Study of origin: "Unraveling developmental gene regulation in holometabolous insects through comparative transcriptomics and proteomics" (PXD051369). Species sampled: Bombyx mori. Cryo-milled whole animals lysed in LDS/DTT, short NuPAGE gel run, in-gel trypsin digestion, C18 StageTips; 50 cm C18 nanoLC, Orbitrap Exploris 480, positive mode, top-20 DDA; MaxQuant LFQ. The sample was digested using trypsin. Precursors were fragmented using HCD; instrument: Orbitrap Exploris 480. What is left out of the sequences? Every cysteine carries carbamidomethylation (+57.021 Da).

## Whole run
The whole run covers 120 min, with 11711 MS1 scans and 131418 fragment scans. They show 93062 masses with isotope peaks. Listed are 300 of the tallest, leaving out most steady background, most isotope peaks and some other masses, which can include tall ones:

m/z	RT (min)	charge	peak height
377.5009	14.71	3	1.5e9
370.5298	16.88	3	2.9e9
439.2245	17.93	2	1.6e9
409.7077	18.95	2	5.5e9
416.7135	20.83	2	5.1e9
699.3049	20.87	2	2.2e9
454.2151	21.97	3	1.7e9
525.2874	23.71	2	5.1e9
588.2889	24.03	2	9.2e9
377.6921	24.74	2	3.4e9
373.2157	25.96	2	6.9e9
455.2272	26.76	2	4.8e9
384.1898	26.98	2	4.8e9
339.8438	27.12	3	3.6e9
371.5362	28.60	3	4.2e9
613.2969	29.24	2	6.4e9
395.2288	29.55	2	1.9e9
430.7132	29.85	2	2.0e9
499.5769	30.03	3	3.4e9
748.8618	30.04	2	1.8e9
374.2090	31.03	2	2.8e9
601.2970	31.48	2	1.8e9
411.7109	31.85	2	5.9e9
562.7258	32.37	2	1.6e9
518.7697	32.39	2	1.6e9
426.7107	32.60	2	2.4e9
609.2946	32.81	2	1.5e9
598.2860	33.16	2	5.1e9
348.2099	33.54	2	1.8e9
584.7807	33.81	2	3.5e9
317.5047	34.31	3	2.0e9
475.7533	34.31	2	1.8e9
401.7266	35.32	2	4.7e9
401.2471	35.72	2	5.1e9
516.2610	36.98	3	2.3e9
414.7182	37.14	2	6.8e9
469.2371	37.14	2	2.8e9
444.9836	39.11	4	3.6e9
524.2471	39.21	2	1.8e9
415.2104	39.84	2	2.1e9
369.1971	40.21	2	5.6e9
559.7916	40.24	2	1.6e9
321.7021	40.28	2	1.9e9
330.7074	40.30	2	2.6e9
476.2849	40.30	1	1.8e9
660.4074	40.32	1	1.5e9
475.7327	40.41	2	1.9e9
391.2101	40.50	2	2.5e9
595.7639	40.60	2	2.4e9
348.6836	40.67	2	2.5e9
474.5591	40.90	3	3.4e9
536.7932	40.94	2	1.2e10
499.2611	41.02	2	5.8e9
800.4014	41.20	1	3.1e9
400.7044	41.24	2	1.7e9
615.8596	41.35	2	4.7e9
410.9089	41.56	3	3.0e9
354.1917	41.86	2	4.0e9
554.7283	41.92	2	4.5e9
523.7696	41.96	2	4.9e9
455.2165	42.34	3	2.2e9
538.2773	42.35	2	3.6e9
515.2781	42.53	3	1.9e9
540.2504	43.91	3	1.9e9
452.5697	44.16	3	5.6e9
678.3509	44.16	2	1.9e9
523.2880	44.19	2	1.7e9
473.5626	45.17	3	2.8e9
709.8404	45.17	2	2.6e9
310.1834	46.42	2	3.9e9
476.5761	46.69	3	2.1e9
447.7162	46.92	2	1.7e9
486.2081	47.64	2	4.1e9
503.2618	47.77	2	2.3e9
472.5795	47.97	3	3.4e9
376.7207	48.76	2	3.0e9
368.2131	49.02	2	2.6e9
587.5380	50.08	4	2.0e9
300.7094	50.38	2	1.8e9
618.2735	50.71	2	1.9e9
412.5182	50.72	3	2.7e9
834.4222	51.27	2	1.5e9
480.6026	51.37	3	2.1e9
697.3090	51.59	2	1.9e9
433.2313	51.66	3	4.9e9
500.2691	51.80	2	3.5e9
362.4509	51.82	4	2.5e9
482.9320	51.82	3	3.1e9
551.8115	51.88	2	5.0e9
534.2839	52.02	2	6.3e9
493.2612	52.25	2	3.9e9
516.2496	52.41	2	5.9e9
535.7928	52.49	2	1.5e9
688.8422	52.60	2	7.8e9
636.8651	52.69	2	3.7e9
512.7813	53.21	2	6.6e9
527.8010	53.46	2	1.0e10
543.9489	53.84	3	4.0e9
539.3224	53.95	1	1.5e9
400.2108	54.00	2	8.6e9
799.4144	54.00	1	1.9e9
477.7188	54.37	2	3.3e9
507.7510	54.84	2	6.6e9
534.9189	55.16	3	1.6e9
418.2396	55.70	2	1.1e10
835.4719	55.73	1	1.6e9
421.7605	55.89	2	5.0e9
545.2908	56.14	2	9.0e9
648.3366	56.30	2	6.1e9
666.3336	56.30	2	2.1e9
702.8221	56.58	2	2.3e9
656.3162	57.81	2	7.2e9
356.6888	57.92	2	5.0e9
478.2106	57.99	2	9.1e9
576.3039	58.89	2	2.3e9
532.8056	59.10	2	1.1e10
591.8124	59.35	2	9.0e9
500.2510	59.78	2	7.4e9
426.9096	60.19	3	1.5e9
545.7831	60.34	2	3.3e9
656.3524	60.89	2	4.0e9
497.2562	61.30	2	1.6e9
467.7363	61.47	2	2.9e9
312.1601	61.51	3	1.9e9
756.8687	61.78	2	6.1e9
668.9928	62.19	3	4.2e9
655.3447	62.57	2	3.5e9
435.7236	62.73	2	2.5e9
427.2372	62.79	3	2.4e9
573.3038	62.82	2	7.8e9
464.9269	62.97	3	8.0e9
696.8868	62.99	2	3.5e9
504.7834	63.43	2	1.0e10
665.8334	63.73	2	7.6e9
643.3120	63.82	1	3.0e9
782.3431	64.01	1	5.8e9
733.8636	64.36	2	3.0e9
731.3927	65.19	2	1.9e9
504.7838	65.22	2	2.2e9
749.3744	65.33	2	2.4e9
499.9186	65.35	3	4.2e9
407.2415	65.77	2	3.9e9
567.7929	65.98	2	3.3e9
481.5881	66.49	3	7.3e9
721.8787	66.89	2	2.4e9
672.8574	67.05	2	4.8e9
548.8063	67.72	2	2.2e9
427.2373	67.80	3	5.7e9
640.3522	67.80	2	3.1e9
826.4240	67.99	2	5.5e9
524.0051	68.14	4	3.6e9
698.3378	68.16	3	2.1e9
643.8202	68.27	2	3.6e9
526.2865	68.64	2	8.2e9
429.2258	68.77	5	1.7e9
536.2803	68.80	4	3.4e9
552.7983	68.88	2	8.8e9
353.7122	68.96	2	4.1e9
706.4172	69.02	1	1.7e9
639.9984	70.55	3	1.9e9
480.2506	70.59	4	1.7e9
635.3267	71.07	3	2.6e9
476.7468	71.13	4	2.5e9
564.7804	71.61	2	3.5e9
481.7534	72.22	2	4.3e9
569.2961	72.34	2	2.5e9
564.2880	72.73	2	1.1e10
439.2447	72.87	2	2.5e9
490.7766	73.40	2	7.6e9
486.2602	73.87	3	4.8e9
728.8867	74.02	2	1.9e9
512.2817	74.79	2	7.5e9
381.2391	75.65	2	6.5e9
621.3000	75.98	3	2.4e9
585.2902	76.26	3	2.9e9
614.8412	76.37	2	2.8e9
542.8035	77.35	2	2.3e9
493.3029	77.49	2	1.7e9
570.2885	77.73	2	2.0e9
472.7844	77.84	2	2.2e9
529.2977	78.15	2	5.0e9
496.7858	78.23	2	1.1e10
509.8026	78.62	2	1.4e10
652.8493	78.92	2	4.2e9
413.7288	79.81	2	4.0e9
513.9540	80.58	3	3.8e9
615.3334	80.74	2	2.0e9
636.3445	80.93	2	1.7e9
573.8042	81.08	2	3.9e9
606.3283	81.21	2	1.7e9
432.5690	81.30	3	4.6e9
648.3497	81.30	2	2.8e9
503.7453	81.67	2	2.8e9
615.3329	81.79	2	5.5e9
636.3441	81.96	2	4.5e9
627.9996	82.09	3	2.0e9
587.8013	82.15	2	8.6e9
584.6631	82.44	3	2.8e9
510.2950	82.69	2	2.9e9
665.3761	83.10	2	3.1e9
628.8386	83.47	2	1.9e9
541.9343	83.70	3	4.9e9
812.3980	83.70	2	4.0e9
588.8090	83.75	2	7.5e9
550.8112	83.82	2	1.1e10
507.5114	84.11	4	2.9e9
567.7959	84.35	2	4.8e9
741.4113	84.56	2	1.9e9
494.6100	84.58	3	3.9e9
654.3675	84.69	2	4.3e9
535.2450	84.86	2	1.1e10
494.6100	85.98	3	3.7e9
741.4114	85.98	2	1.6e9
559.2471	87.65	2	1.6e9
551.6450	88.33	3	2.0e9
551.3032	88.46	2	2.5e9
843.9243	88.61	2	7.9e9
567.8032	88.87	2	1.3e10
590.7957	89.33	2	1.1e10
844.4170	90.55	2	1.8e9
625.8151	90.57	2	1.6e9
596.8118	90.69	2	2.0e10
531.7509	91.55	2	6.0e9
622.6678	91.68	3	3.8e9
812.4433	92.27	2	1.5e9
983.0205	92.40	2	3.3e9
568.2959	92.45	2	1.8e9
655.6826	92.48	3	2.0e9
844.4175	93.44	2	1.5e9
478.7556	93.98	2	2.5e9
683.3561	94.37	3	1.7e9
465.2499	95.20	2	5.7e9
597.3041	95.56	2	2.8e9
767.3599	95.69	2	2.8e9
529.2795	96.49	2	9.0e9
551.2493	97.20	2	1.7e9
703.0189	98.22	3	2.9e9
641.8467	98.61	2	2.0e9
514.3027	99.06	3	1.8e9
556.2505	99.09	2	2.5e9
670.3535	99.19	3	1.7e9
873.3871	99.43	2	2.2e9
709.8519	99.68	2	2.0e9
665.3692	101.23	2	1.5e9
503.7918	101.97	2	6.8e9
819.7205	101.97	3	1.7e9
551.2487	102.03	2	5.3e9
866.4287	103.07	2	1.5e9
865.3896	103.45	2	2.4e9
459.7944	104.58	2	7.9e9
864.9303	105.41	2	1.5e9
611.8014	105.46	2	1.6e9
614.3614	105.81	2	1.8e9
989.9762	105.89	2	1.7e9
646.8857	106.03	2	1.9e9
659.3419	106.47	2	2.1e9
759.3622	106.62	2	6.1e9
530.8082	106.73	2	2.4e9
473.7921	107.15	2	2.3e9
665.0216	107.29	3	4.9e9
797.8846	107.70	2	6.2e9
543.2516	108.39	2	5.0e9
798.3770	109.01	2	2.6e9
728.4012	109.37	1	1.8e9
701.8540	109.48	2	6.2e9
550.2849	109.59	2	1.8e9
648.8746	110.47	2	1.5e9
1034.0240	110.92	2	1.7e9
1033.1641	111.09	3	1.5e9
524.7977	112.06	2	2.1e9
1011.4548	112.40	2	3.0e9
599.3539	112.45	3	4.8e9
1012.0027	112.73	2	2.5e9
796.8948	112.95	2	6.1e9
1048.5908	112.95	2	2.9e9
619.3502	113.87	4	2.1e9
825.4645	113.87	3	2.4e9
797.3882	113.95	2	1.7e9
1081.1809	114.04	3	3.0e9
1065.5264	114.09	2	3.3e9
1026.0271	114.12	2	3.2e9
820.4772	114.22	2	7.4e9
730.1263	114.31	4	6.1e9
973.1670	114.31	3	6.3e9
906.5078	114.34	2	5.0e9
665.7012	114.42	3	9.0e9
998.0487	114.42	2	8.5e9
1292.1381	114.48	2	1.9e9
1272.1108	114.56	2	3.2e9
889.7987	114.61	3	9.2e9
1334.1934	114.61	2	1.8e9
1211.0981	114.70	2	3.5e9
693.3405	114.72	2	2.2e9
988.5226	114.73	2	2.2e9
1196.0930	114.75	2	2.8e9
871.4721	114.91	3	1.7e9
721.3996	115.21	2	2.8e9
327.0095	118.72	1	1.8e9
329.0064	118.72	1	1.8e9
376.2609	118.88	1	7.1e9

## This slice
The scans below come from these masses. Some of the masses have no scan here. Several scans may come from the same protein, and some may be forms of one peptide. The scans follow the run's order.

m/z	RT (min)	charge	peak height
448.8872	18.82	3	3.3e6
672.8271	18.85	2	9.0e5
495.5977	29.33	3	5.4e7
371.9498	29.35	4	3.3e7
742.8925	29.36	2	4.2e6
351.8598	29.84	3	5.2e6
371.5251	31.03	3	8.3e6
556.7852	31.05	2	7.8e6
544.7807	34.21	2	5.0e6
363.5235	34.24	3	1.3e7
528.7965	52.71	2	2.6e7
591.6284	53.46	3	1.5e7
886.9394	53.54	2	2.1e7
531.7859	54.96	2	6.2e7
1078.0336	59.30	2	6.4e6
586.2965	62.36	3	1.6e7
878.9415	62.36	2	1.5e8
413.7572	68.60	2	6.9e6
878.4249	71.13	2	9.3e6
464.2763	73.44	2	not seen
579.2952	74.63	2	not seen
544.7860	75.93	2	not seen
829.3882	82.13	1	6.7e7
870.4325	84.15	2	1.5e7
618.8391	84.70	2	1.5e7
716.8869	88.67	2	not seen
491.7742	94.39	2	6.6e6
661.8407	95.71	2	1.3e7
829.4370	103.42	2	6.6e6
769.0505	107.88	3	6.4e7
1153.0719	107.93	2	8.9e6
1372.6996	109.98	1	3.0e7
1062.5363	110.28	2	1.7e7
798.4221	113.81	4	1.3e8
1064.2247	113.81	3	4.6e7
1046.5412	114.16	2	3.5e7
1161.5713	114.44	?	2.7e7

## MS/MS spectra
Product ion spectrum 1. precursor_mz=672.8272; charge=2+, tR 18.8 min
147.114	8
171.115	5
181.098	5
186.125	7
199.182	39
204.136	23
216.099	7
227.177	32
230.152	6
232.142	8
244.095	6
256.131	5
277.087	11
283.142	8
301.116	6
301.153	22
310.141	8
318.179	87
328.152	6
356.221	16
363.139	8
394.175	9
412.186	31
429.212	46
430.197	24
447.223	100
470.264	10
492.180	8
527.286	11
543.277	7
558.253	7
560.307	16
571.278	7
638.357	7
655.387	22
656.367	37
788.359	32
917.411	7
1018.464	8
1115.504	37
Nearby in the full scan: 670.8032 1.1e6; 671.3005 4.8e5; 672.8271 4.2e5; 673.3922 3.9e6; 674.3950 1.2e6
Candidates, best first:
1) TKPTEPETNDGR (confidence 90%)
Marked peaks: b2 = 230.152, y2 = 232.142, y10++ = 558.253, y7 = 788.359, y8 = 917.411, y9 = 1018.464, y10 = 1115.504

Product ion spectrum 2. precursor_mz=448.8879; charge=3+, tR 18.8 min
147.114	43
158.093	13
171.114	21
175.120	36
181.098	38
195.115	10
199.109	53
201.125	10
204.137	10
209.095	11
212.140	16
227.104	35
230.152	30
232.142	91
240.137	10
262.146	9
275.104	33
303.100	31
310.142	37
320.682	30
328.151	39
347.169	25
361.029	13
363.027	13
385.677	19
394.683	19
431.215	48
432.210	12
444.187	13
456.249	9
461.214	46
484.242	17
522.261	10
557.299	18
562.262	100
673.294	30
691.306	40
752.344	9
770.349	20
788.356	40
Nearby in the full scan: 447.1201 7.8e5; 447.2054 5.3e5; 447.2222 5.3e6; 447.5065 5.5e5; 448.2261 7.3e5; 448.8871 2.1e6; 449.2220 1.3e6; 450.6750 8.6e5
Same neutral mass as scan 1, at another charge and at about the same time. Shared peaks include scan 1's b2, y2 and y7.
Candidates, best first:
1) TKPTEPETNDGR (confidence 99%)
Marked peaks: y1-NH3 = 158.093, internal-PT-CO = 171.114, y1 = 175.120, internal-PT-H2O = 181.098, internal-PT = 199.109, internal-EP-H2O = 209.095, b2-H2O = 212.140, internal-EP = 227.104, b2 = 230.152, y2 = 232.142, internal-PTE-H2O = 310.142, internal-PTE = 328.151, y3 = 347.169, y7-H2O++ = 385.677, y7++ = 394.683, y4-NH3 = 444.187, internal-KPTE = 456.249, y4 = 461.214, b5 = 557.299, y5 = 562.262, y6-H2O = 673.294, y6 = 691.306, y7-H2O = 770.349, y7 = 788.356

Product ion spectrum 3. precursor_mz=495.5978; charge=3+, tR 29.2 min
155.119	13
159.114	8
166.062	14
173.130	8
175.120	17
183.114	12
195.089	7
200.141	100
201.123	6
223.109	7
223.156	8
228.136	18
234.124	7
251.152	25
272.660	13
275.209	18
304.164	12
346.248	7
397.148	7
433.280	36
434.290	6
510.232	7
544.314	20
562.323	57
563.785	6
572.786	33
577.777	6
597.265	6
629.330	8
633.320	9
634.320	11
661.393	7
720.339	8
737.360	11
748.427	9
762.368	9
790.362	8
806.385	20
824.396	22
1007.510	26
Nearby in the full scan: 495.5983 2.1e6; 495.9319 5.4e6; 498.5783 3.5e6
Candidates, best first:
1) NIIHGSDSVESAKK (confidence 99%)
Marked peaks: internal-HG = 195.089, a2 = 200.141, internal-IH-CO = 223.156, b2 = 228.136, internal-IH = 251.152, y5-H2O++ = 272.660, y2 = 275.209, y3 = 346.248, internal-HGSD = 397.148, y4 = 433.280, y5-H2O = 544.314, y5 = 562.323, y11-H2O++ = 563.785, y11++ = 572.786, y12++ = 629.330, y6 = 661.393, b7-NH3 = 720.339, b7 = 737.360, y7 = 748.427, b8-H2O = 806.385, b8 = 824.396, y10 = 1007.510

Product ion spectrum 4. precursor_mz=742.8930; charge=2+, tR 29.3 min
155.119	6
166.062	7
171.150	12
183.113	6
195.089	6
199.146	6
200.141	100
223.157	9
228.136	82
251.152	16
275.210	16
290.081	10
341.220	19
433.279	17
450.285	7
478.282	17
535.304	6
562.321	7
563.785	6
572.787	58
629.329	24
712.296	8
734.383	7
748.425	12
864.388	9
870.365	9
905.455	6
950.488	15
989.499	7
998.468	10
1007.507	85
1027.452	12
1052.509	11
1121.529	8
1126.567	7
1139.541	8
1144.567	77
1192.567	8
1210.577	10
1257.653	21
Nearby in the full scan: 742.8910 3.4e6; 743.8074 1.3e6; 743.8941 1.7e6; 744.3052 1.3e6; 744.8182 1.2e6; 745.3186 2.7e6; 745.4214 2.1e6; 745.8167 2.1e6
Same neutral mass as scan 3, in a different charge state and at about the same time. The peaks in common include scan 3's b2, y2, y4, y5, y7, y10, y11++ and y12++.
Candidates, best first:
1) NIIHGSDSVESAKK (confidence 99%)
Marked peaks: internal-HG = 195.089, a2 = 200.141, internal-IH-CO = 223.157, b2 = 228.136, internal-IH = 251.152, y2 = 275.210, b3 = 341.220, y4 = 433.279, a4 = 450.285, b4 = 478.282, b5 = 535.304, y5 = 562.321, y11-H2O++ = 563.785, y11++ = 572.787, y12++ = 629.329, prec-NH3++ = 734.383, y7 = 748.425, b9-H2O = 905.455, y9 = 950.488, y10-H2O = 989.499, y10 = 1007.507, b10 = 1052.509, b11-H2O = 1121.529, b11 = 1139.541, y11 = 1144.567, b12-H2O = 1192.567, b12 = 1210.577, y12 = 1257.653

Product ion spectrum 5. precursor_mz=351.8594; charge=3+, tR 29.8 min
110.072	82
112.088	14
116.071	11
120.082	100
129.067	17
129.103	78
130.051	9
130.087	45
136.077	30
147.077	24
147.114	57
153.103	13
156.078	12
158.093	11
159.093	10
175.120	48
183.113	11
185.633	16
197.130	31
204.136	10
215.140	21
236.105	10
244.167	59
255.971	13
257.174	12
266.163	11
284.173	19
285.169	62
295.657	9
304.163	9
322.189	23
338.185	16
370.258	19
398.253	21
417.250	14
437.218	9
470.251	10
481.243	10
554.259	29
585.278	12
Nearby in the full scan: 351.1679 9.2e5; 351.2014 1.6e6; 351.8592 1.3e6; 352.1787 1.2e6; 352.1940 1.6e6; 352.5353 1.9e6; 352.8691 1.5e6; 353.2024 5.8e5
Candidates, best first:
1) RQIADWHK (confidence 99%)
Marked peaks: imm(H) = 110.072, imm(R-NH3) = 112.088, y1-H2O = 129.103, y1-NH3 = 130.087, y1 = 147.114, imm(W) = 159.093, a2 = 257.174, y2-H2O = 266.163, y2 = 284.173, b2 = 285.169, a3 = 370.258, b3 = 398.253, y3 = 470.251, y4 = 585.278

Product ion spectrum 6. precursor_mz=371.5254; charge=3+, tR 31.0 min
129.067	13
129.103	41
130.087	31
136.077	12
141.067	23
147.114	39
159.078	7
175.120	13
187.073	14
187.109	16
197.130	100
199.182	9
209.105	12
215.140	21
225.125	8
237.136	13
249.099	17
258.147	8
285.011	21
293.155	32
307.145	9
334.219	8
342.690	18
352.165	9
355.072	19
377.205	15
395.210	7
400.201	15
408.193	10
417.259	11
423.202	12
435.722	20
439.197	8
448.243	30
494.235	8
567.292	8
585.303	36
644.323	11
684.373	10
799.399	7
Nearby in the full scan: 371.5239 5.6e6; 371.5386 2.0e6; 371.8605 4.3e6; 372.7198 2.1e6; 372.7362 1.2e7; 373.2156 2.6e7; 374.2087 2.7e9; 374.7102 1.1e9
Candidates, best first:
1) ELADVHATEK (confidence 99%)
Marked peaks: y1-H2O = 129.103, y1-NH3 = 130.087, y1 = 147.114, internal-AD-CO = 159.078, internal-AD = 187.073, internal-HA = 209.105, a2 = 215.140, b2-H2O = 225.125, internal-VH = 237.136, y2-H2O = 258.147, y5++ = 293.155, y6++ = 342.690, internal-DVH = 352.165, y3 = 377.205, y7++ = 400.201, internal-ADVH = 423.202, y8++ = 435.722, internal-HATE = 439.197, y4 = 448.243, y5-H2O = 567.292, y5 = 585.303, y6 = 684.373, y7 = 799.399

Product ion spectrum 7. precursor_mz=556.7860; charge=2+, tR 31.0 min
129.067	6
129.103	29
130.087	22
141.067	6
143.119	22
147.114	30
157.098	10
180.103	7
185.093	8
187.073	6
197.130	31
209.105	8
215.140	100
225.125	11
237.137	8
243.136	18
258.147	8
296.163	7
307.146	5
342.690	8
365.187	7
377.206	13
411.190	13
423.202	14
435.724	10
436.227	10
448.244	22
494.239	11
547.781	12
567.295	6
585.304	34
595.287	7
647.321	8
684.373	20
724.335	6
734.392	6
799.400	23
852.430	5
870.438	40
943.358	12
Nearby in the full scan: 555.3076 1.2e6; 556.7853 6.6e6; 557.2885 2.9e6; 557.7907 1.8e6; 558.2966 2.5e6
Same neutral mass as scan 6, at another charge and at about the same time. Recurring here: that scan's y1, y3, y4, y5, y6, y6++, y7 and y8++.
Candidates, best first:
1) ELADVHATEK (confidence 99%)
Marked peaks: y1-H2O = 129.103, y1-NH3 = 130.087, y1 = 147.114, internal-AD = 187.073, internal-HA = 209.105, a2 = 215.140, b2-H2O = 225.125, internal-VH = 237.137, b2 = 243.136, y2-H2O = 258.147, b3-H2O = 296.163, y6++ = 342.690, y3 = 377.206, b4-H2O = 411.190, internal-ADVH = 423.202, y8++ = 435.724, y8++ isotope = 436.227, y4 = 448.244, prec-H2O++ = 547.781, y5-H2O = 567.295, y5 = 585.304, b6-H2O = 647.321, y6 = 684.373, y7 = 799.400, y8-H2O = 852.430, y8 = 870.438

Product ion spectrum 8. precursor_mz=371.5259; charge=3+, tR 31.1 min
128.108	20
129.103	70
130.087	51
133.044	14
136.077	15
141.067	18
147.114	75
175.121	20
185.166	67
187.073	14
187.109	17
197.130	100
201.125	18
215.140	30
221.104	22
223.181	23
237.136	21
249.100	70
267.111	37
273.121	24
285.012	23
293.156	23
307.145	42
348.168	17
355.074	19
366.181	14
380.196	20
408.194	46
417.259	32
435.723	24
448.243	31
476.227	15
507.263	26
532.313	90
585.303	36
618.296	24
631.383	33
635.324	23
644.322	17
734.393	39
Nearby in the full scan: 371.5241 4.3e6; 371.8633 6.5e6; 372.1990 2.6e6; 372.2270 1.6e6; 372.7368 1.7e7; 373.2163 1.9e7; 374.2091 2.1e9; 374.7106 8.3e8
The same precursor as scan 6 and at about the same time. The peaks in common include that scan's y1, y4, y5, y5++ and y8++.
Candidates, best first:
1) ELADVHATEK (confidence 90%)
Marked peaks: y1-H2O = 129.103, y1-NH3 = 130.087, y1 = 147.114, a2 = 215.140, y5++ = 293.156, y8++ = 435.723, y4 = 448.243, y5 = 585.303
Probable second peptide in the scan: IQHVQVTCK [z=3] - y2 = 307.145, y3 = 408.194, y4 = 507.263, y5 = 635.324, y6 = 734.393

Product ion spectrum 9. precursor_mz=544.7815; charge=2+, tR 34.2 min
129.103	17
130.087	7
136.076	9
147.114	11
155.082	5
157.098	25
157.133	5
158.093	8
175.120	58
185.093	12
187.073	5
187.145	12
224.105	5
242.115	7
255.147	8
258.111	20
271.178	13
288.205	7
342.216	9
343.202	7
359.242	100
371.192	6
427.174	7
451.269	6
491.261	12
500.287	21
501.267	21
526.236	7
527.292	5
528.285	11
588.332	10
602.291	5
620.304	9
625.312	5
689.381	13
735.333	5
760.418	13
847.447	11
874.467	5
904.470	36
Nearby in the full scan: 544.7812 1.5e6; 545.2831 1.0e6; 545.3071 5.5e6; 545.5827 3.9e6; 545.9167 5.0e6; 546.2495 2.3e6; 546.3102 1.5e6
Candidates, best first:
1) SPGSATHYLR (confidence 99%)
Marked peaks: imm(Y) = 136.076, internal-PG = 155.082, a2 = 157.098, y1-NH3 = 158.093, y1 = 175.120, b2 = 185.093, b3-H2O = 224.105, b3 = 242.115, y2-NH3 = 271.178, y2 = 288.205, y3 = 451.269, y9++ = 501.267, y4 = 588.332, y5 = 689.381, y6 = 760.418, y7 = 847.447, y8 = 904.470

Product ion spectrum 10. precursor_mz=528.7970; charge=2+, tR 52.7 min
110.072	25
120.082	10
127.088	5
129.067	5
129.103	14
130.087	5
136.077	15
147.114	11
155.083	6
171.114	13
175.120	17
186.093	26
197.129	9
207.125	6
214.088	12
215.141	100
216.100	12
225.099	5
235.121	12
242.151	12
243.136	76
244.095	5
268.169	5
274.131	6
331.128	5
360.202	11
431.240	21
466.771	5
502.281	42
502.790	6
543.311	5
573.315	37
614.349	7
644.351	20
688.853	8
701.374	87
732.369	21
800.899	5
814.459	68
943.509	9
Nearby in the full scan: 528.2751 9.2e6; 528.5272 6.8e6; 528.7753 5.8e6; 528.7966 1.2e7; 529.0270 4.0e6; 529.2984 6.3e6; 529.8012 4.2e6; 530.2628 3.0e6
Candidates, best first:
1) LELGAAAAGGAR (confidence 99%)
Marked peaks: internal-GA = 129.067, internal-LG = 171.114, y1 = 175.120, a2 = 215.141, internal-LGA = 242.151, b2 = 243.136, y4 = 360.202, y5 = 431.240, y6 = 502.281, y7 = 573.315, y8 = 644.351, y9 = 701.374, y10 = 814.459, y11 = 943.509

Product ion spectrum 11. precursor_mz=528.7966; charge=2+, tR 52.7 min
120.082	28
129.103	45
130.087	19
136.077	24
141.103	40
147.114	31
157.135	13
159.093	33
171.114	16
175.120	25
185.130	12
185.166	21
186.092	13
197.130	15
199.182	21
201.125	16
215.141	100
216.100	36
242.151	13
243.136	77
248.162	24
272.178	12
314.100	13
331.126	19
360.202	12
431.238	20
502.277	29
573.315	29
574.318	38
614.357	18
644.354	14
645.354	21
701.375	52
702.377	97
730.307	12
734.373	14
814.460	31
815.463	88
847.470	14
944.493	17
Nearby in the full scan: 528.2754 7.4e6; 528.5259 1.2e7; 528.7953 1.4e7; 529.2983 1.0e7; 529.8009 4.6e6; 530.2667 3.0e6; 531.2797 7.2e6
The same precursor as scan 10 and at about the same time. Shared peaks include that scan's y1, y4, y5, y6, y7, y8, y9 and y10.
Candidates, best first:
1) LELGAAAAGGAR (confidence 99%)
Marked peaks: y1 = 175.120, a2 = 215.141, internal-LGA = 242.151, b2 = 243.136, y4 = 360.202, y5 = 431.238, y6 = 502.277, y7 = 573.315, y8 = 644.354, y9 = 701.375, y10 = 814.460

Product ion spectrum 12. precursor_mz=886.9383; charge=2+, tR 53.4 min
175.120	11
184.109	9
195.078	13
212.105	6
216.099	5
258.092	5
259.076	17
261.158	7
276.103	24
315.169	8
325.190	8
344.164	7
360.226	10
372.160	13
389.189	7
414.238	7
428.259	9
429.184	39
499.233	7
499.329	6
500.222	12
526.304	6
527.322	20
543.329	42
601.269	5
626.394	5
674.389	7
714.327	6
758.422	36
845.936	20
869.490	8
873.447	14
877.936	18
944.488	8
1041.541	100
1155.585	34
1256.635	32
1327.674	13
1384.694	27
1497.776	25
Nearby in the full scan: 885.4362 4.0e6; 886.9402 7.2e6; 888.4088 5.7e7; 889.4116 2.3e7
Candidates, best first:
1) QM[Oxidation]LGATNPADSQPGTIR (confidence 99%)
Marked peaks: y1 = 175.120, b2-CH4SO = 212.105, internal-TN = 216.099, b2-H2O = 258.092, b2-NH3 = 259.076, b2 = 276.103, b3-CH4SO = 325.190, b3-NH3 = 372.160, b3 = 389.189, b4-NH3 = 429.184, b5-H2O = 499.233, b5-NH3 = 500.222, y5-NH3 = 526.304, y5 = 543.329, b6-NH3 = 601.269, b7-H2O = 714.327, y7 = 758.422, y8 = 873.447, prec-H2O++ = 877.936, y9 = 944.488, y10 = 1041.541, y11 = 1155.585, y12 = 1256.635, y13 = 1327.674, y14 = 1384.694, y15 = 1497.776

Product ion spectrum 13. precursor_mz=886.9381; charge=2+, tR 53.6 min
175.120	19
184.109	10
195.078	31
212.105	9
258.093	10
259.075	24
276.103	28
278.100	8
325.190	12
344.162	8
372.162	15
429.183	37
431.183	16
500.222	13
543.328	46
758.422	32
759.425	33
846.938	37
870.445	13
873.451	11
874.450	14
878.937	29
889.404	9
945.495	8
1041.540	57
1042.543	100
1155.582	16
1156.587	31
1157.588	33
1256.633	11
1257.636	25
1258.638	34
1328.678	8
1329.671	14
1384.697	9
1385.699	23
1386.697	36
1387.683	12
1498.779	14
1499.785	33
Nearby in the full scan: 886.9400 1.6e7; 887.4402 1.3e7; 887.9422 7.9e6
The same precursor as scan 12 and at about the same time. Shared peaks include scan 12's y1, y5, y7, y8, y10, y11, y12 and y14.
Candidates, best first:
1) QM[Oxidation]LGATNPADSQPGTIR (confidence 99%)
Marked peaks: y1 = 175.120, b2-CH4SO = 212.105, b2-H2O = 258.093, b2-NH3 = 259.075, b2 = 276.103, b3-CH4SO = 325.190, b3-NH3 = 372.162, b4-NH3 = 429.183, b5-NH3 = 500.222, y5 = 543.328, y7 = 758.422, y8 = 873.451, y10 = 1041.540, y11 = 1155.582, y12 = 1256.633, y14 = 1384.697

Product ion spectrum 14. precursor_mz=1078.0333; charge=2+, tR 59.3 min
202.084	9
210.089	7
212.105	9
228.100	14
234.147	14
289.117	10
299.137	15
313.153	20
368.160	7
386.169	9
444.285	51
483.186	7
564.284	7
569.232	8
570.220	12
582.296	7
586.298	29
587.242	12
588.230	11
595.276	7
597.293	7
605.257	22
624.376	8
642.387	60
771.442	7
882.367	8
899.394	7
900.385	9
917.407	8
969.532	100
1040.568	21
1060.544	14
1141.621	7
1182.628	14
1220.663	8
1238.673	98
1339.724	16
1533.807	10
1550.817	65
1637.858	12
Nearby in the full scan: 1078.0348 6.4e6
Candidates, best first:
1) ASSASNSPNTPTAPTEPTPLSK (confidence 90%)
Marked peaks: internal-SN = 202.084, internal-PN = 212.105, b3-H2O = 228.100, y2 = 234.147, internal-SNS = 289.117, b4-H2O = 299.137, internal-PNT = 313.153, b5-H2O = 386.169, y4 = 444.285, internal-PNTPTA = 582.296, b7-H2O = 587.242, b7-NH3 = 588.230, internal-PTAPTE = 597.293, b7 = 605.257, y6-H2O = 624.376, y6 = 642.387, b10-H2O = 899.394, b10-NH3 = 900.385, b10 = 917.407, y9 = 969.532, y10 = 1040.568, y11 = 1141.621, y12-H2O = 1220.663, y12 = 1238.673, y13 = 1339.724, y15 = 1550.817, y16 = 1637.858

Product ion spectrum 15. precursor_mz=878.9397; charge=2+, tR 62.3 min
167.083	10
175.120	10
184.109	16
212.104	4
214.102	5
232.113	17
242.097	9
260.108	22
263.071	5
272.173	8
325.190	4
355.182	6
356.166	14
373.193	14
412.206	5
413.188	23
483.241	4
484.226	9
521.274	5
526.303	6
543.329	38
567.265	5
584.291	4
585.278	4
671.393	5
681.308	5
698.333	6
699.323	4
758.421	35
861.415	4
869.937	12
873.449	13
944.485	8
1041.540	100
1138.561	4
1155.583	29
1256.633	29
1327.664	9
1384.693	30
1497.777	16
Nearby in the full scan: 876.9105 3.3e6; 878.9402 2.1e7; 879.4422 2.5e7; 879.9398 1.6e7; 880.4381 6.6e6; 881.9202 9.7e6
Compared with scan 13, this peptide measures about 16.00 Da lighter. Recurring here: that scan's y1, y5, y7, y8, y10, y11, y12 and y14. Shifted by that mass: scan 13's b2 to 260.108.
Candidates, best first:
1) QMLGATNPADSQPGTIR (confidence 99%)
Marked peaks: y1 = 175.120, internal-NP-CO = 184.109, internal-NP = 212.104, a2 = 232.113, b2-H2O = 242.097, b2 = 260.108, b3-H2O = 355.182, b3-NH3 = 356.166, b3 = 373.193, b4-H2O = 412.206, b4-NH3 = 413.188, b5-H2O = 483.241, b5-NH3 = 484.226, y10++ = 521.274, y5-NH3 = 526.303, y5 = 543.329, b6-H2O = 584.291, b6-NH3 = 585.278, y6 = 671.393, b7-H2O = 698.333, b7-NH3 = 699.323, y7 = 758.421, prec-H2O++ = 869.937, y8 = 873.449, y9 = 944.485, y10 = 1041.540, y11-NH3 = 1138.561, y11 = 1155.583, y12 = 1256.633, y13 = 1327.664, y14 = 1384.693, y15 = 1497.777

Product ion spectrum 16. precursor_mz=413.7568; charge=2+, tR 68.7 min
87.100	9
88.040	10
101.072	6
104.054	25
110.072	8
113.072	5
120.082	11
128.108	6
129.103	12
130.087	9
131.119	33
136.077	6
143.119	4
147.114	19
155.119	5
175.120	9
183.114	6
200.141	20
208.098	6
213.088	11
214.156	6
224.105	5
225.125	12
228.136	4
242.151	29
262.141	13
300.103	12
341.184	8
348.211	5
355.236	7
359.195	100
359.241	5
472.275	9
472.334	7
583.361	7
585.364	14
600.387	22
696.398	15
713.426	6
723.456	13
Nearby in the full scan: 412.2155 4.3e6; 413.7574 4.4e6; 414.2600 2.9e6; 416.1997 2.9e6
Candidates, best first:
1) LQLLPDK (confidence 99%)
Marked peaks: imm(D) = 88.040, imm(Q) = 101.072, y1-H2O = 129.103, y1-NH3 = 130.087, y1 = 147.114, internal-PD = 213.088, a2 = 214.156, b2-NH3 = 225.125, b2 = 242.151, y2 = 262.141, y3-H2O = 341.184, y6-H2O++ = 348.211, b3 = 355.236, y3 = 359.195, y4 = 472.275, y5 = 585.364, y6-NH3 = 696.398, y6 = 713.426

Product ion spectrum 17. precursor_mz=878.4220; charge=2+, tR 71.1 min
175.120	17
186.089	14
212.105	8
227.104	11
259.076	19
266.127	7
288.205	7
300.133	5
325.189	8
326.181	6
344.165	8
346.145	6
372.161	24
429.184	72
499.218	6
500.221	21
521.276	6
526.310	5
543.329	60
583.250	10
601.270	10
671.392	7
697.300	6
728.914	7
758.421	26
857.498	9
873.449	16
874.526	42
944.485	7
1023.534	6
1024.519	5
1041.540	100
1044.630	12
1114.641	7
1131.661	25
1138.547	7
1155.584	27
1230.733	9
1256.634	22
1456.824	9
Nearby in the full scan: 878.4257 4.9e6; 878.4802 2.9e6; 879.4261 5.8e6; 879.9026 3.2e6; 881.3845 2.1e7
Relative to scan 13, this peptide measures about 17.03 Da lighter. Shared peaks include scan 13's y1, y5, y7, y8, y10, y11 and y12. Moved by the same mass: scan 13's b2 to 259.076.
Candidates, best first:
1) [Gln->pyro-Glu]-QM[Oxidation]LGATNPADSQPGTIR (confidence 99%)
Marked peaks: y1 = 175.120, internal-NP = 212.105, b2 = 259.076, y2 = 288.205, a3 = 344.165, b3 = 372.161, b4 = 429.184, internal-PADSQ = 499.218, b5 = 500.221, y10++ = 521.276, y5 = 543.329, b6 = 601.270, y6 = 671.392, b7-H2O = 697.300, y7 = 758.421, y8 = 873.449, y9 = 944.485, y10-H2O = 1023.534, y10-NH3 = 1024.519, y10 = 1041.540, y11 = 1155.584, y12 = 1256.634

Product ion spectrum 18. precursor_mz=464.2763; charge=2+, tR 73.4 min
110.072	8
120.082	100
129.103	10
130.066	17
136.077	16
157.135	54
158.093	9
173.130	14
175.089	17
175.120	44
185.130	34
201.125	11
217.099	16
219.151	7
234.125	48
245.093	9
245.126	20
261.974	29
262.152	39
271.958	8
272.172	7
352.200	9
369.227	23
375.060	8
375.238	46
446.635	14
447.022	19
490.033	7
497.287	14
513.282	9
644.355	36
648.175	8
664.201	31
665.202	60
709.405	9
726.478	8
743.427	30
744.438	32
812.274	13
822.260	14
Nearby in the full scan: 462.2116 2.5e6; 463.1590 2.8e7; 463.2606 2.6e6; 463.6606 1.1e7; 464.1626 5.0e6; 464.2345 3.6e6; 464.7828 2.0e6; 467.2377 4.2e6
Candidates, best first:
1) ALVFQPPR (confidence 98%)
Marked peaks: imm(F) = 120.082, a2 = 157.135, y1-NH3 = 158.093, y1 = 175.120, b2 = 185.130, y2 = 272.172, y3-NH3 = 352.200, y3 = 369.227, y4 = 497.287, y5 = 644.355, y6 = 743.427

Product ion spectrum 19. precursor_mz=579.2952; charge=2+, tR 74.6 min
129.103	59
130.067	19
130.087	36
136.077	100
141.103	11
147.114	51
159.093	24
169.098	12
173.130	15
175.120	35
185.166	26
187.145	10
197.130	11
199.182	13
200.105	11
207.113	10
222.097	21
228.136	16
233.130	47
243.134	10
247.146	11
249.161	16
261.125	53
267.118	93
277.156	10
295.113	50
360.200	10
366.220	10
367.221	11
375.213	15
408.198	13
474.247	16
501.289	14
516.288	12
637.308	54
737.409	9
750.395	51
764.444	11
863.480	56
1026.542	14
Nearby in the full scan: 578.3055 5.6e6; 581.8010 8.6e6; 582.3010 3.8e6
Candidates, best first:
1) MYLLYNGQR (confidence 99%)
Marked peaks: imm(Y) = 136.077, y1 = 175.120, internal-YL-CO = 249.161, a2 = 267.118, internal-YL = 277.156, b2 = 295.113, y3 = 360.200, b3 = 408.198, y4 = 474.247, y5 = 637.308, y6 = 750.395, y7 = 863.480, y8 = 1026.542

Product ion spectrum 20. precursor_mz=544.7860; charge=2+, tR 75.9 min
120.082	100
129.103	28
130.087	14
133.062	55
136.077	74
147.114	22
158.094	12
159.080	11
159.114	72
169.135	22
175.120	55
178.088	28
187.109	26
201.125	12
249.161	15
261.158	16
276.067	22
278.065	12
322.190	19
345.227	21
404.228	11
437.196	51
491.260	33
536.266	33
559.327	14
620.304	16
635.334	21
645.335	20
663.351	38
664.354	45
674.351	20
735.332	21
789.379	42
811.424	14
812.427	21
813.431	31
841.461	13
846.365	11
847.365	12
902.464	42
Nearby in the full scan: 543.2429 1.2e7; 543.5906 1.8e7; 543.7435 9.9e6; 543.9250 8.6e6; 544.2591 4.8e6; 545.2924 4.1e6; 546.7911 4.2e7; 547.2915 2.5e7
Candidates, best first:
1) SVIDDVDGLR (confidence 99%)
Marked peaks: y1-NH3 = 158.094, a2 = 159.114, y1 = 175.120, b2 = 187.109, y3 = 345.227, y5 = 559.327, y6 = 674.351, y7 = 789.379, y8 = 902.464

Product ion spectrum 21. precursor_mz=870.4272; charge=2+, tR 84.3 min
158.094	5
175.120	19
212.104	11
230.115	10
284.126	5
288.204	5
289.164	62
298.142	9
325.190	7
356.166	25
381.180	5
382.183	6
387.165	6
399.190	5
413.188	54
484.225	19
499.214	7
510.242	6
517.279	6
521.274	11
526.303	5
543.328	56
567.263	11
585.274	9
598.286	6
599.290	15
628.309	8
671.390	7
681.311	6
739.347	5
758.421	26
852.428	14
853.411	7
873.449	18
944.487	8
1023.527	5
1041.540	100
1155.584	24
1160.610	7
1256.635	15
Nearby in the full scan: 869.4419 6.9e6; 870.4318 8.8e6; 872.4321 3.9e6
Relative to scan 17, this peptide measures about 15.99 Da lighter. Shared peaks include that scan's y6, y7, y8, y9, y10, y10++, y11 and y12. Moved by the same mass: that scan's b3 to 356.166, b4 to 413.188, b5 to 484.225, b6 to 585.274.
Candidates, best first:
1) [Gln->pyro-Glu]-QMLGATNPADSQPGTIR (confidence 99%)
Marked peaks: y1-NH3 = 158.094, y1 = 175.120, internal-NP = 212.104, internal-GAT = 230.115, internal-PAD = 284.126, y2 = 288.204, b3 = 356.166, b4 = 413.188, b5 = 484.225, y10++ = 521.274, y5-NH3 = 526.303, y5 = 543.328, b6-H2O = 567.263, b6 = 585.274, y6 = 671.390, b7-H2O = 681.311, y7 = 758.421, y8 = 873.449, y9 = 944.487, y10-H2O = 1023.527, y10 = 1041.540, y11 = 1155.584, y12 = 1256.635

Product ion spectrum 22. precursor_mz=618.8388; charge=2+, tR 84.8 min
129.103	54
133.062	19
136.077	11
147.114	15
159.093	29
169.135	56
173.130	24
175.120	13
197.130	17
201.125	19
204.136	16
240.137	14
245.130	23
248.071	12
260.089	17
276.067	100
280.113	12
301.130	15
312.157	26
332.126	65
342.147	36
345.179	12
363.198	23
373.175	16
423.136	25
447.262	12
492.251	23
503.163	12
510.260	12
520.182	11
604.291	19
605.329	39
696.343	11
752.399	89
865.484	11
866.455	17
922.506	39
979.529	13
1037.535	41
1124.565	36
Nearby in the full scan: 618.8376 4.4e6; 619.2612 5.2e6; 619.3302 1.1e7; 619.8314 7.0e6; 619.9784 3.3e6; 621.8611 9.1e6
Candidates, best first:
1) KEIGLWFTDK (confidence 90%)
Marked peaks: y1-H2O = 129.103, y1 = 147.114, imm(W) = 159.093, b2-H2O = 240.137, y3-H2O = 345.179, y4-H2O = 492.251, y4 = 510.260, y5 = 696.343, y7 = 866.455, y8 = 979.529
Probable second peptide in the scan: LSDGLFLETSR [z=2] - y1 = 175.120, b2 = 201.125, b4 = 373.175, y5 = 605.329, y6 = 752.399, y7 = 865.484, y8 = 922.506, y9 = 1037.535, y10 = 1124.565

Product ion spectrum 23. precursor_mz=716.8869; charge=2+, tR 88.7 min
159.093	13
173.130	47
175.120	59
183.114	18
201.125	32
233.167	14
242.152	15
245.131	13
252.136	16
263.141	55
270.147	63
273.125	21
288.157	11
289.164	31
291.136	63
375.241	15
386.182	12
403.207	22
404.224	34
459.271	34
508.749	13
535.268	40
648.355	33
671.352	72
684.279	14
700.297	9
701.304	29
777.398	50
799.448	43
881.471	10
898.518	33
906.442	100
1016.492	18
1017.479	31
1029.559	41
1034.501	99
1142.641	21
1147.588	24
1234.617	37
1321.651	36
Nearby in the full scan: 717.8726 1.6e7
Candidates, best first:
1) [Acetyl]-TFIMVKPDGVQR (confidence 85%)
Marked peaks: y1 = 175.120, a2 = 263.141, b2-H2O = 273.125, b2 = 291.136, b3 = 404.224, y4 = 459.271, b4 = 535.268, y6 = 671.352, y7 = 799.448, y8 = 898.518, y9 = 1029.559, y10 = 1142.641

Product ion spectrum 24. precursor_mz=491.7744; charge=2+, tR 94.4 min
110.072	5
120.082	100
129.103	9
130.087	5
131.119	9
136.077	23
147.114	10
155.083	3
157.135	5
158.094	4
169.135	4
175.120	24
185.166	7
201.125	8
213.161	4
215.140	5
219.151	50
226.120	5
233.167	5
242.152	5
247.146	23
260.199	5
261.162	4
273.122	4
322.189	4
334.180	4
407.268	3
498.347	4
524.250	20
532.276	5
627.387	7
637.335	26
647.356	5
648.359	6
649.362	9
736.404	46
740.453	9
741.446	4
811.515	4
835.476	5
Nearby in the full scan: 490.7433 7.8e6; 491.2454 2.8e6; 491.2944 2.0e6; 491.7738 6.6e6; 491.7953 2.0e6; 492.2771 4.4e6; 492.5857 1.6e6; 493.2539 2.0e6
Candidates, best first:
1) FVVLSFDR (confidence 99%)
Marked peaks: imm(F) = 120.082, y1-NH3 = 158.094, y1 = 175.120, internal-VL-CO = 185.166, internal-LS = 201.125, internal-VL = 213.161, a2 = 219.151, b2 = 247.146, y2-NH3 = 273.122, y4 = 524.250, y5 = 637.335, y6 = 736.404, y7 = 835.476

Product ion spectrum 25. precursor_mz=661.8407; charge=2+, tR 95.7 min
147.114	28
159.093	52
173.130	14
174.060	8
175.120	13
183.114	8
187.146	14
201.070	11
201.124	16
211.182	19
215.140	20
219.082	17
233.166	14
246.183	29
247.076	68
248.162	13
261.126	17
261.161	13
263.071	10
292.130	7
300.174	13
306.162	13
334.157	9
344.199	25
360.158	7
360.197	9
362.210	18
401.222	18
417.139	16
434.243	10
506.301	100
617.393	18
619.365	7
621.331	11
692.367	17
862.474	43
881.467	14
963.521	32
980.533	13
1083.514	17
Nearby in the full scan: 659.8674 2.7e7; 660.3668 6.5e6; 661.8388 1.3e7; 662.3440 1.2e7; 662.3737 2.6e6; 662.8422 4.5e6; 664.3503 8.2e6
Candidates, best first:
1) MDLTGLADPYVK (confidence 99%)
Marked peaks: y1 = 147.114, internal-LT-CO = 187.146, internal-LT = 215.140, a2 = 219.082, y2 = 246.183, b2 = 247.076, internal-PY = 261.126, b3 = 360.158, internal-PYV = 360.197, y4 = 506.301, y5 = 621.331, y6 = 692.367, y8 = 862.474, y9 = 963.521

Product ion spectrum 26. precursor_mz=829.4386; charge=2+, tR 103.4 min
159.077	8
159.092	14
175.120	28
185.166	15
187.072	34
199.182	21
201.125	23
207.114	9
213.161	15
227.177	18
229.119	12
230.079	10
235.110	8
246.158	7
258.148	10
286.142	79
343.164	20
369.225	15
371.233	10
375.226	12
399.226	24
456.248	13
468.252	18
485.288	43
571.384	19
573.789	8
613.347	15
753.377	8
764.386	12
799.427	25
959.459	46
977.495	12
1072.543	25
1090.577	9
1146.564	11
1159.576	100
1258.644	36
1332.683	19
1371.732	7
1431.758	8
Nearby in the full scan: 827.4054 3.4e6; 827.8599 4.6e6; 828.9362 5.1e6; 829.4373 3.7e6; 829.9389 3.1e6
Candidates, best first:
1) GEVLVSLCWQPAAAR as its M+1 isotope (confidence 99%)
Marked peaks: a2 = 159.077, imm(W) = 159.092, y1 = 175.120, internal-VL-CO = 185.166, b2 = 187.072, internal-SL = 201.125, internal-VL = 213.161, internal-EV = 229.119, y2 = 246.158, a3 = 258.148, b3 = 286.142, a4 = 371.233, b4 = 399.226, y5 = 485.288, y6 = 613.347, y7 = 799.427, y8 = 959.459, y9 = 1072.543, y10 = 1159.576, y11 = 1258.644, y12 = 1371.732

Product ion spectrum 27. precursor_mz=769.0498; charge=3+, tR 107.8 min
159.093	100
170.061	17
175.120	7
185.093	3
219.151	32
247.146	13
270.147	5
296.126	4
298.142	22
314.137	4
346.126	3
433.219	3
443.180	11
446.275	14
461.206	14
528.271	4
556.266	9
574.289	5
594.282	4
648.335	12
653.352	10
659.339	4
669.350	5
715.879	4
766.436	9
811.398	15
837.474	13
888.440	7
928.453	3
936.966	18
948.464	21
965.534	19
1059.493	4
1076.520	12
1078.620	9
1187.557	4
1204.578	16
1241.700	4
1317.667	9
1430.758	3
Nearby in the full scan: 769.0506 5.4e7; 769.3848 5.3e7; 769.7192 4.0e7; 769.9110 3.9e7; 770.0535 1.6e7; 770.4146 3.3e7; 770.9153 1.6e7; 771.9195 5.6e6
Candidates, best first:
1) FVWPSEELLQQHYSDLASR (confidence 99%)
Marked peaks: imm(W) = 159.093, y1 = 175.120, internal-PS = 185.093, a2 = 219.151, b2 = 247.146, internal-PSE-H2O = 296.126, internal-PSE = 314.137, internal-SEE = 346.126, internal-PSEE = 443.180, y4 = 446.275, internal-PSEEL = 556.266, y10-NH3++ = 594.282, y6 = 648.335, y11++ = 659.339, internal-PSEELL = 669.350, y12++ = 715.879, y7 = 811.398, y15++ = 888.440, y16-NH3++ = 928.453, y16++ = 936.966, y8 = 948.464, y9-NH3 = 1059.493, y9 = 1076.520, y10-NH3 = 1187.557, y10 = 1204.578, y11 = 1317.667, y12 = 1430.758

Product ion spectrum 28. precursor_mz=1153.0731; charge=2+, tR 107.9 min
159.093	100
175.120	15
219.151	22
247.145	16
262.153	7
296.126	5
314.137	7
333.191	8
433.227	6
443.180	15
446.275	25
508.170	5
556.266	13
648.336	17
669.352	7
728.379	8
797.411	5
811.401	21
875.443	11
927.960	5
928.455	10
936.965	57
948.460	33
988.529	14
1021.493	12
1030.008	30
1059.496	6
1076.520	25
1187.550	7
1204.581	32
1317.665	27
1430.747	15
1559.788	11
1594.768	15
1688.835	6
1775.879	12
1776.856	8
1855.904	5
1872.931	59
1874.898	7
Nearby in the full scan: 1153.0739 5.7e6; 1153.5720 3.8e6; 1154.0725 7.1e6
The same neutral mass as scan 27, in a different charge state and at about the same time. Recurring here: that scan's y6, y7, y8, y9, y10, y11, y12 and y16++.
Candidates, best first:
1) FVWPSEELLQQHYSDLASR (confidence 99%)
Marked peaks: imm(W) = 159.093, y1 = 175.120, a2 = 219.151, b2 = 247.145, y2 = 262.153, internal-PSE-H2O = 296.126, internal-PSE = 314.137, y3 = 333.191, b3 = 433.227, internal-PSEE = 443.180, y4 = 446.275, internal-PSEEL = 556.266, y6 = 648.336, internal-PSEELL = 669.352, y7 = 811.401, y16-H2O++ = 927.960, y16-NH3++ = 928.455, y16++ = 936.965, y8 = 948.460, y17-NH3++ = 1021.493, y17++ = 1030.008, y9-NH3 = 1059.496, y9 = 1076.520, y10-NH3 = 1187.550, y10 = 1204.581, y11 = 1317.665, y12 = 1430.747, y13 = 1559.788, y14 = 1688.835, y15 = 1775.879, y16-NH3 = 1855.904, y16 = 1872.931

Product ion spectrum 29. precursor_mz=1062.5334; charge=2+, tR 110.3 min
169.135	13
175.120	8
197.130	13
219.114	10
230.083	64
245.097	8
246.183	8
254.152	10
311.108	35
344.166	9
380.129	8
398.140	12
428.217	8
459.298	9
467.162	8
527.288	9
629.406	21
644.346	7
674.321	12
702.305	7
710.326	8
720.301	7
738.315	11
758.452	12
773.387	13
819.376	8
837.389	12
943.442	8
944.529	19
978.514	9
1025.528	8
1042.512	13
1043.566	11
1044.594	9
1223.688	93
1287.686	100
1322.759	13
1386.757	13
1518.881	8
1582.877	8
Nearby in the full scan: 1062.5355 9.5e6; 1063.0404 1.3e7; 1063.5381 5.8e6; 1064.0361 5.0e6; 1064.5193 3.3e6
Candidates, best first:
1) YM[Oxidation]SSGPVVPM[Oxidation]VWEGLNVVK (confidence 99%)
Marked peaks: internal-PV-CO = 169.135, internal-PV = 197.130, internal-PM[Oxidation] = 245.097, y2 = 246.183, internal-GPV = 254.152, b2 = 311.108, internal-VPM[Oxidation] = 344.166, b3-H2O = 380.129, b3 = 398.140, y4 = 459.298, b4-H2O = 467.162, y6 = 629.406, y11++ = 644.346, b7-CH4SO = 674.321, a7 = 710.326, b7-H2O = 720.301, b7 = 738.315, y7 = 758.452, b8-CH4SO = 773.387, b8-H2O = 819.376, b8 = 837.389, y8 = 944.529, y11-CH4SO = 1223.688, y11 = 1287.686, y12-CH4SO = 1322.759, y12 = 1386.757, y14-CH4SO = 1518.881, y14 = 1582.877

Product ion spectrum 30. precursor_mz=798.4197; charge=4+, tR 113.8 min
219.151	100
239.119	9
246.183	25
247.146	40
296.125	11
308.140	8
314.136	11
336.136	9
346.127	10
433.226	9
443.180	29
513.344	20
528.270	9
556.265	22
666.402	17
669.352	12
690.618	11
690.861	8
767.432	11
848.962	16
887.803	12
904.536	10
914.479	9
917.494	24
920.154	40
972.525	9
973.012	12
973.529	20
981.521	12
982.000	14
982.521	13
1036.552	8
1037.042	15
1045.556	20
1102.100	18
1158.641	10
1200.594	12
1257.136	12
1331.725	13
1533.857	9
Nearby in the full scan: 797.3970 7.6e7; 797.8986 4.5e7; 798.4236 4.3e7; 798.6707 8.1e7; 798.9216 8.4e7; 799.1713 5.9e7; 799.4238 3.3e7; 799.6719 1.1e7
Compared with scan 28, this peptide measures about 885.52 Da heavier. The peaks in common include that scan's b2 and b3. Shifted by that mass: that scan's y6 to 1533.857 (y14 here).
Candidates, best first:
1) FVWPSEELLQQHYSDLASRPFFPGLVK (confidence 99%)
Marked peaks: a2 = 219.151, y2 = 246.183, b2 = 247.146, internal-PSE-H2O = 296.125, internal-PSE = 314.136, internal-SEE = 346.127, b3 = 433.226, internal-PSEE = 443.180, y5 = 513.344, internal-PSEEL = 556.265, y12++ = 666.402, internal-PSEELL = 669.352, y14++ = 767.432, y15++ = 848.962, y23+++ = 887.803, y8 = 904.536, y16++ = 917.494, y24+++ = 920.154, y17-H2O++ = 972.525, y17-NH3++ = 973.012, y17++ = 981.521, y18-H2O++ = 1036.552, y18-NH3++ = 1037.042, y18++ = 1045.556, y19++ = 1102.100, y20++ = 1158.641, b21-H2O++ = 1257.136, y14 = 1533.857

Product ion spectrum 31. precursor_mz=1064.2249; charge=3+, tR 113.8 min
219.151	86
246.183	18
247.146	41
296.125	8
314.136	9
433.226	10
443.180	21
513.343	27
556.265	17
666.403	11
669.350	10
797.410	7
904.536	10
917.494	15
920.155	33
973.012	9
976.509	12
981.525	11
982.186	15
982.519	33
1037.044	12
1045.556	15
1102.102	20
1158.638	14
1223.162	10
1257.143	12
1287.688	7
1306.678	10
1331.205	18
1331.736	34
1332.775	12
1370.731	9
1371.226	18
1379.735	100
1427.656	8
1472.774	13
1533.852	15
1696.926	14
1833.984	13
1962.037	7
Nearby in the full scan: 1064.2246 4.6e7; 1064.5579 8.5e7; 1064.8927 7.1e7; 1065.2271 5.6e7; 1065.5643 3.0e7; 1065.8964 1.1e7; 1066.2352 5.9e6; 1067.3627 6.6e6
The same neutral mass as scan 30, in a different charge state and at about the same time. Recurring here: that scan's y12++, y14, y16++, y17++, y18++, y19++, y20++ and y24+++.
Candidates, best first:
1) FVWPSEELLQQHYSDLASRPFFPGLVK (confidence 99%)
Marked peaks: a2 = 219.151, y2 = 246.183, b2 = 247.146, internal-PSE-H2O = 296.125, internal-PSE = 314.136, b3 = 433.226, internal-PSEE = 443.180, y5 = 513.343, internal-PSEEL = 556.265, y12++ = 666.403, internal-PSEELL = 669.350, y8 = 904.536, y16++ = 917.494, y24+++ = 920.155, y17-NH3++ = 973.012, y17++ = 981.525, y25+++ = 982.186, y25+++ isotope = 982.519, y18-NH3++ = 1037.044, y18++ = 1045.556, y19++ = 1102.102, y20++ = 1158.638, y21++ = 1223.162, b21-H2O++ = 1257.143, y22++ = 1287.688, y23++ = 1331.205, y24-H2O++ = 1370.731, y24-NH3++ = 1371.226, y24++ = 1379.735, y25++ = 1472.774, y14 = 1533.852, y15 = 1696.926, y16 = 1833.984, y17 = 1962.037

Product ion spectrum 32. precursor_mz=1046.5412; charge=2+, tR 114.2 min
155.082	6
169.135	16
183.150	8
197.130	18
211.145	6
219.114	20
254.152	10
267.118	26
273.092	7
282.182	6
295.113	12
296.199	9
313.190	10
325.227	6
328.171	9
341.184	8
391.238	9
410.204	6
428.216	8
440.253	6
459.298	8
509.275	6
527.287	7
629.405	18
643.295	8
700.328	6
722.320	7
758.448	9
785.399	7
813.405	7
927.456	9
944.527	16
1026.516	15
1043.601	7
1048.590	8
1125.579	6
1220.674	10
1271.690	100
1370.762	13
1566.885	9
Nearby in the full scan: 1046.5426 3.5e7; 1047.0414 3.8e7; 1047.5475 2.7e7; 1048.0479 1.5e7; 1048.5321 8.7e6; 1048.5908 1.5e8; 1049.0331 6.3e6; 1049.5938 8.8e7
Against scan 29, this peptide measures about 31.98 Da lighter. Recurring here: that scan's y4, y6, y7 and y8.
Candidates, best first:
1) YMSSGPVVPMVWEGLNVVK (confidence 99%)
Marked peaks: internal-GP = 155.082, internal-PV-CO = 169.135, internal-PV = 197.130, internal-GPV = 254.152, a2 = 267.118, b2 = 295.113, internal-PVV = 296.199, internal-NVV = 313.190, internal-VPM = 328.171, internal-SGPV = 341.184, y4 = 459.298, y6 = 629.405, internal-PMVWE = 643.295, b7 = 722.320, y7 = 758.448, y8 = 944.527, y9 = 1043.601, y11 = 1271.690, y12 = 1370.762, y14 = 1566.885

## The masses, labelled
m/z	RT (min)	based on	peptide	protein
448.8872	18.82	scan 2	TKPTEPETNDGR	C2 domain-containing protein (A0A8R2AJP2)
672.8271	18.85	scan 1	TKPTEPETNDGR	C2 domain-containing protein (A0A8R2AJP2)
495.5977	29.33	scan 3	NIIHGSDSVESAKK	Nucleoside diphosphate kinase (Q1HPI5)
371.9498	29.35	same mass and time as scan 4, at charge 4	NIIHGSDSVESAKK	Nucleoside diphosphate kinase (Q1HPI5)
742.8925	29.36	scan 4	NIIHGSDSVESAKK	Nucleoside diphosphate kinase (Q1HPI5)
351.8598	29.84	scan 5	RQIADWHK	C2 domain-containing protein (A0A8R2AJP2)
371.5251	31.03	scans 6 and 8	ELADVHATEK	C2 domain-containing protein (A0A8R2AJP2)
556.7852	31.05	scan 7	ELADVHATEK	C2 domain-containing protein (A0A8R2AJP2)
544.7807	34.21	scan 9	SPGSATHYLR	C2 domain-containing protein (A0A8R2AJP2)
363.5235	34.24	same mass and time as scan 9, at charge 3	SPGSATHYLR	C2 domain-containing protein (A0A8R2AJP2)
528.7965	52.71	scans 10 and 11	LELGAAAAGGAR	C2 domain-containing protein (A0A8R2AJP2)
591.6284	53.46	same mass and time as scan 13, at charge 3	QM[Oxidation]LGATNPADSQPGTIR	Nucleoside diphosphate kinase (Q1HPI5)
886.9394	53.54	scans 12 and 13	QM[Oxidation]LGATNPADSQPGTIR	Nucleoside diphosphate kinase (Q1HPI5)
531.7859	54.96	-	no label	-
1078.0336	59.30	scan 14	ASSASNSPNTPTAPTEPTPLSK	C2 domain-containing protein (A0A8R2AJP2)
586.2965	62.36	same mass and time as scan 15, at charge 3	QMLGATNPADSQPGTIR	Nucleoside diphosphate kinase (Q1HPI5)
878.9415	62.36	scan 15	QMLGATNPADSQPGTIR	Nucleoside diphosphate kinase (Q1HPI5)
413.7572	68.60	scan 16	LQLLPDK	C2 domain-containing protein (A0A8R2AJP2)
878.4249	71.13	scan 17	[Gln->pyro-Glu]-QM[Oxidation]LGATNPADSQPGTIR	Nucleoside diphosphate kinase (Q1HPI5)
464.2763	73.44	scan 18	ALVFQPPR	C2 domain-containing protein (A0A8R2AJP2)
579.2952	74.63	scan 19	MYLLYNGQR	C2 domain-containing protein (A0A8R2AJP2)
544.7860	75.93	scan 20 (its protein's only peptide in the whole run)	SVIDDVDGLR	N-acetyl-D-glucosamine kinase (E9JEH9) (rests on one peptide)
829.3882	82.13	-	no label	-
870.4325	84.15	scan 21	[Gln->pyro-Glu]-QMLGATNPADSQPGTIR	Nucleoside diphosphate kinase (Q1HPI5)
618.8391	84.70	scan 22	KEIGLWFTDK	Nucleoside diphosphate kinase (Q1HPI5)
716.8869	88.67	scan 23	[Acetyl]-TFIMVKPDGVQR	Nucleoside diphosphate kinase (Q1HPI5)
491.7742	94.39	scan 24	FVVLSFDR	C2 domain-containing protein (A0A8R2AJP2)
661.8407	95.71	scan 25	MDLTGLADPYVK	C2 domain-containing protein (A0A8R2AJP2)
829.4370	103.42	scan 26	GEVLVSLCWQPAAAR as its M+1 isotope	C2 domain-containing protein (A0A8R2AJP2)
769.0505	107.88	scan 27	FVWPSEELLQQHYSDLASR	Nucleoside diphosphate kinase (Q1HPI5)
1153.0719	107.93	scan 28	FVWPSEELLQQHYSDLASR	Nucleoside diphosphate kinase (Q1HPI5)
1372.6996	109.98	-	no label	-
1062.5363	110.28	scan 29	YM[Oxidation]SSGPVVPM[Oxidation]VWEGLNVVK	Nucleoside diphosphate kinase (Q1HPI5)
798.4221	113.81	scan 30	FVWPSEELLQQHYSDLASRPFFPGLVK	Nucleoside diphosphate kinase (Q1HPI5)
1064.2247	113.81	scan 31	FVWPSEELLQQHYSDLASRPFFPGLVK	Nucleoside diphosphate kinase (Q1HPI5)
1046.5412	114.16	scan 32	YMSSGPVVPMVWEGLNVVK	Nucleoside diphosphate kinase (Q1HPI5)
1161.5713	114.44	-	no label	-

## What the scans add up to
- Scans 1, 2, 5, 6, 7, 8, 9, 10, 11, 14, 16, 18, 19, 24, 25 and 26: 12 peptides of C2 domain-containing protein (A0A8R2AJP2). These scans cover residues 68-75, 82-91, 123-166, 207-213, 251-258, 302-316, 330-350, 407-418 and 430-437 of its 440 residues.
- Scans 3, 4, 12, 13, 15, 17, 21, 22, 23, 27, 28, 29, 30, 31 and 32: 7 peptides of Nucleoside diphosphate kinase (100101186, Q1HPI5). These scans cover residues 9-20, 42-87, 91-107 and 117-139 of its 154 residues.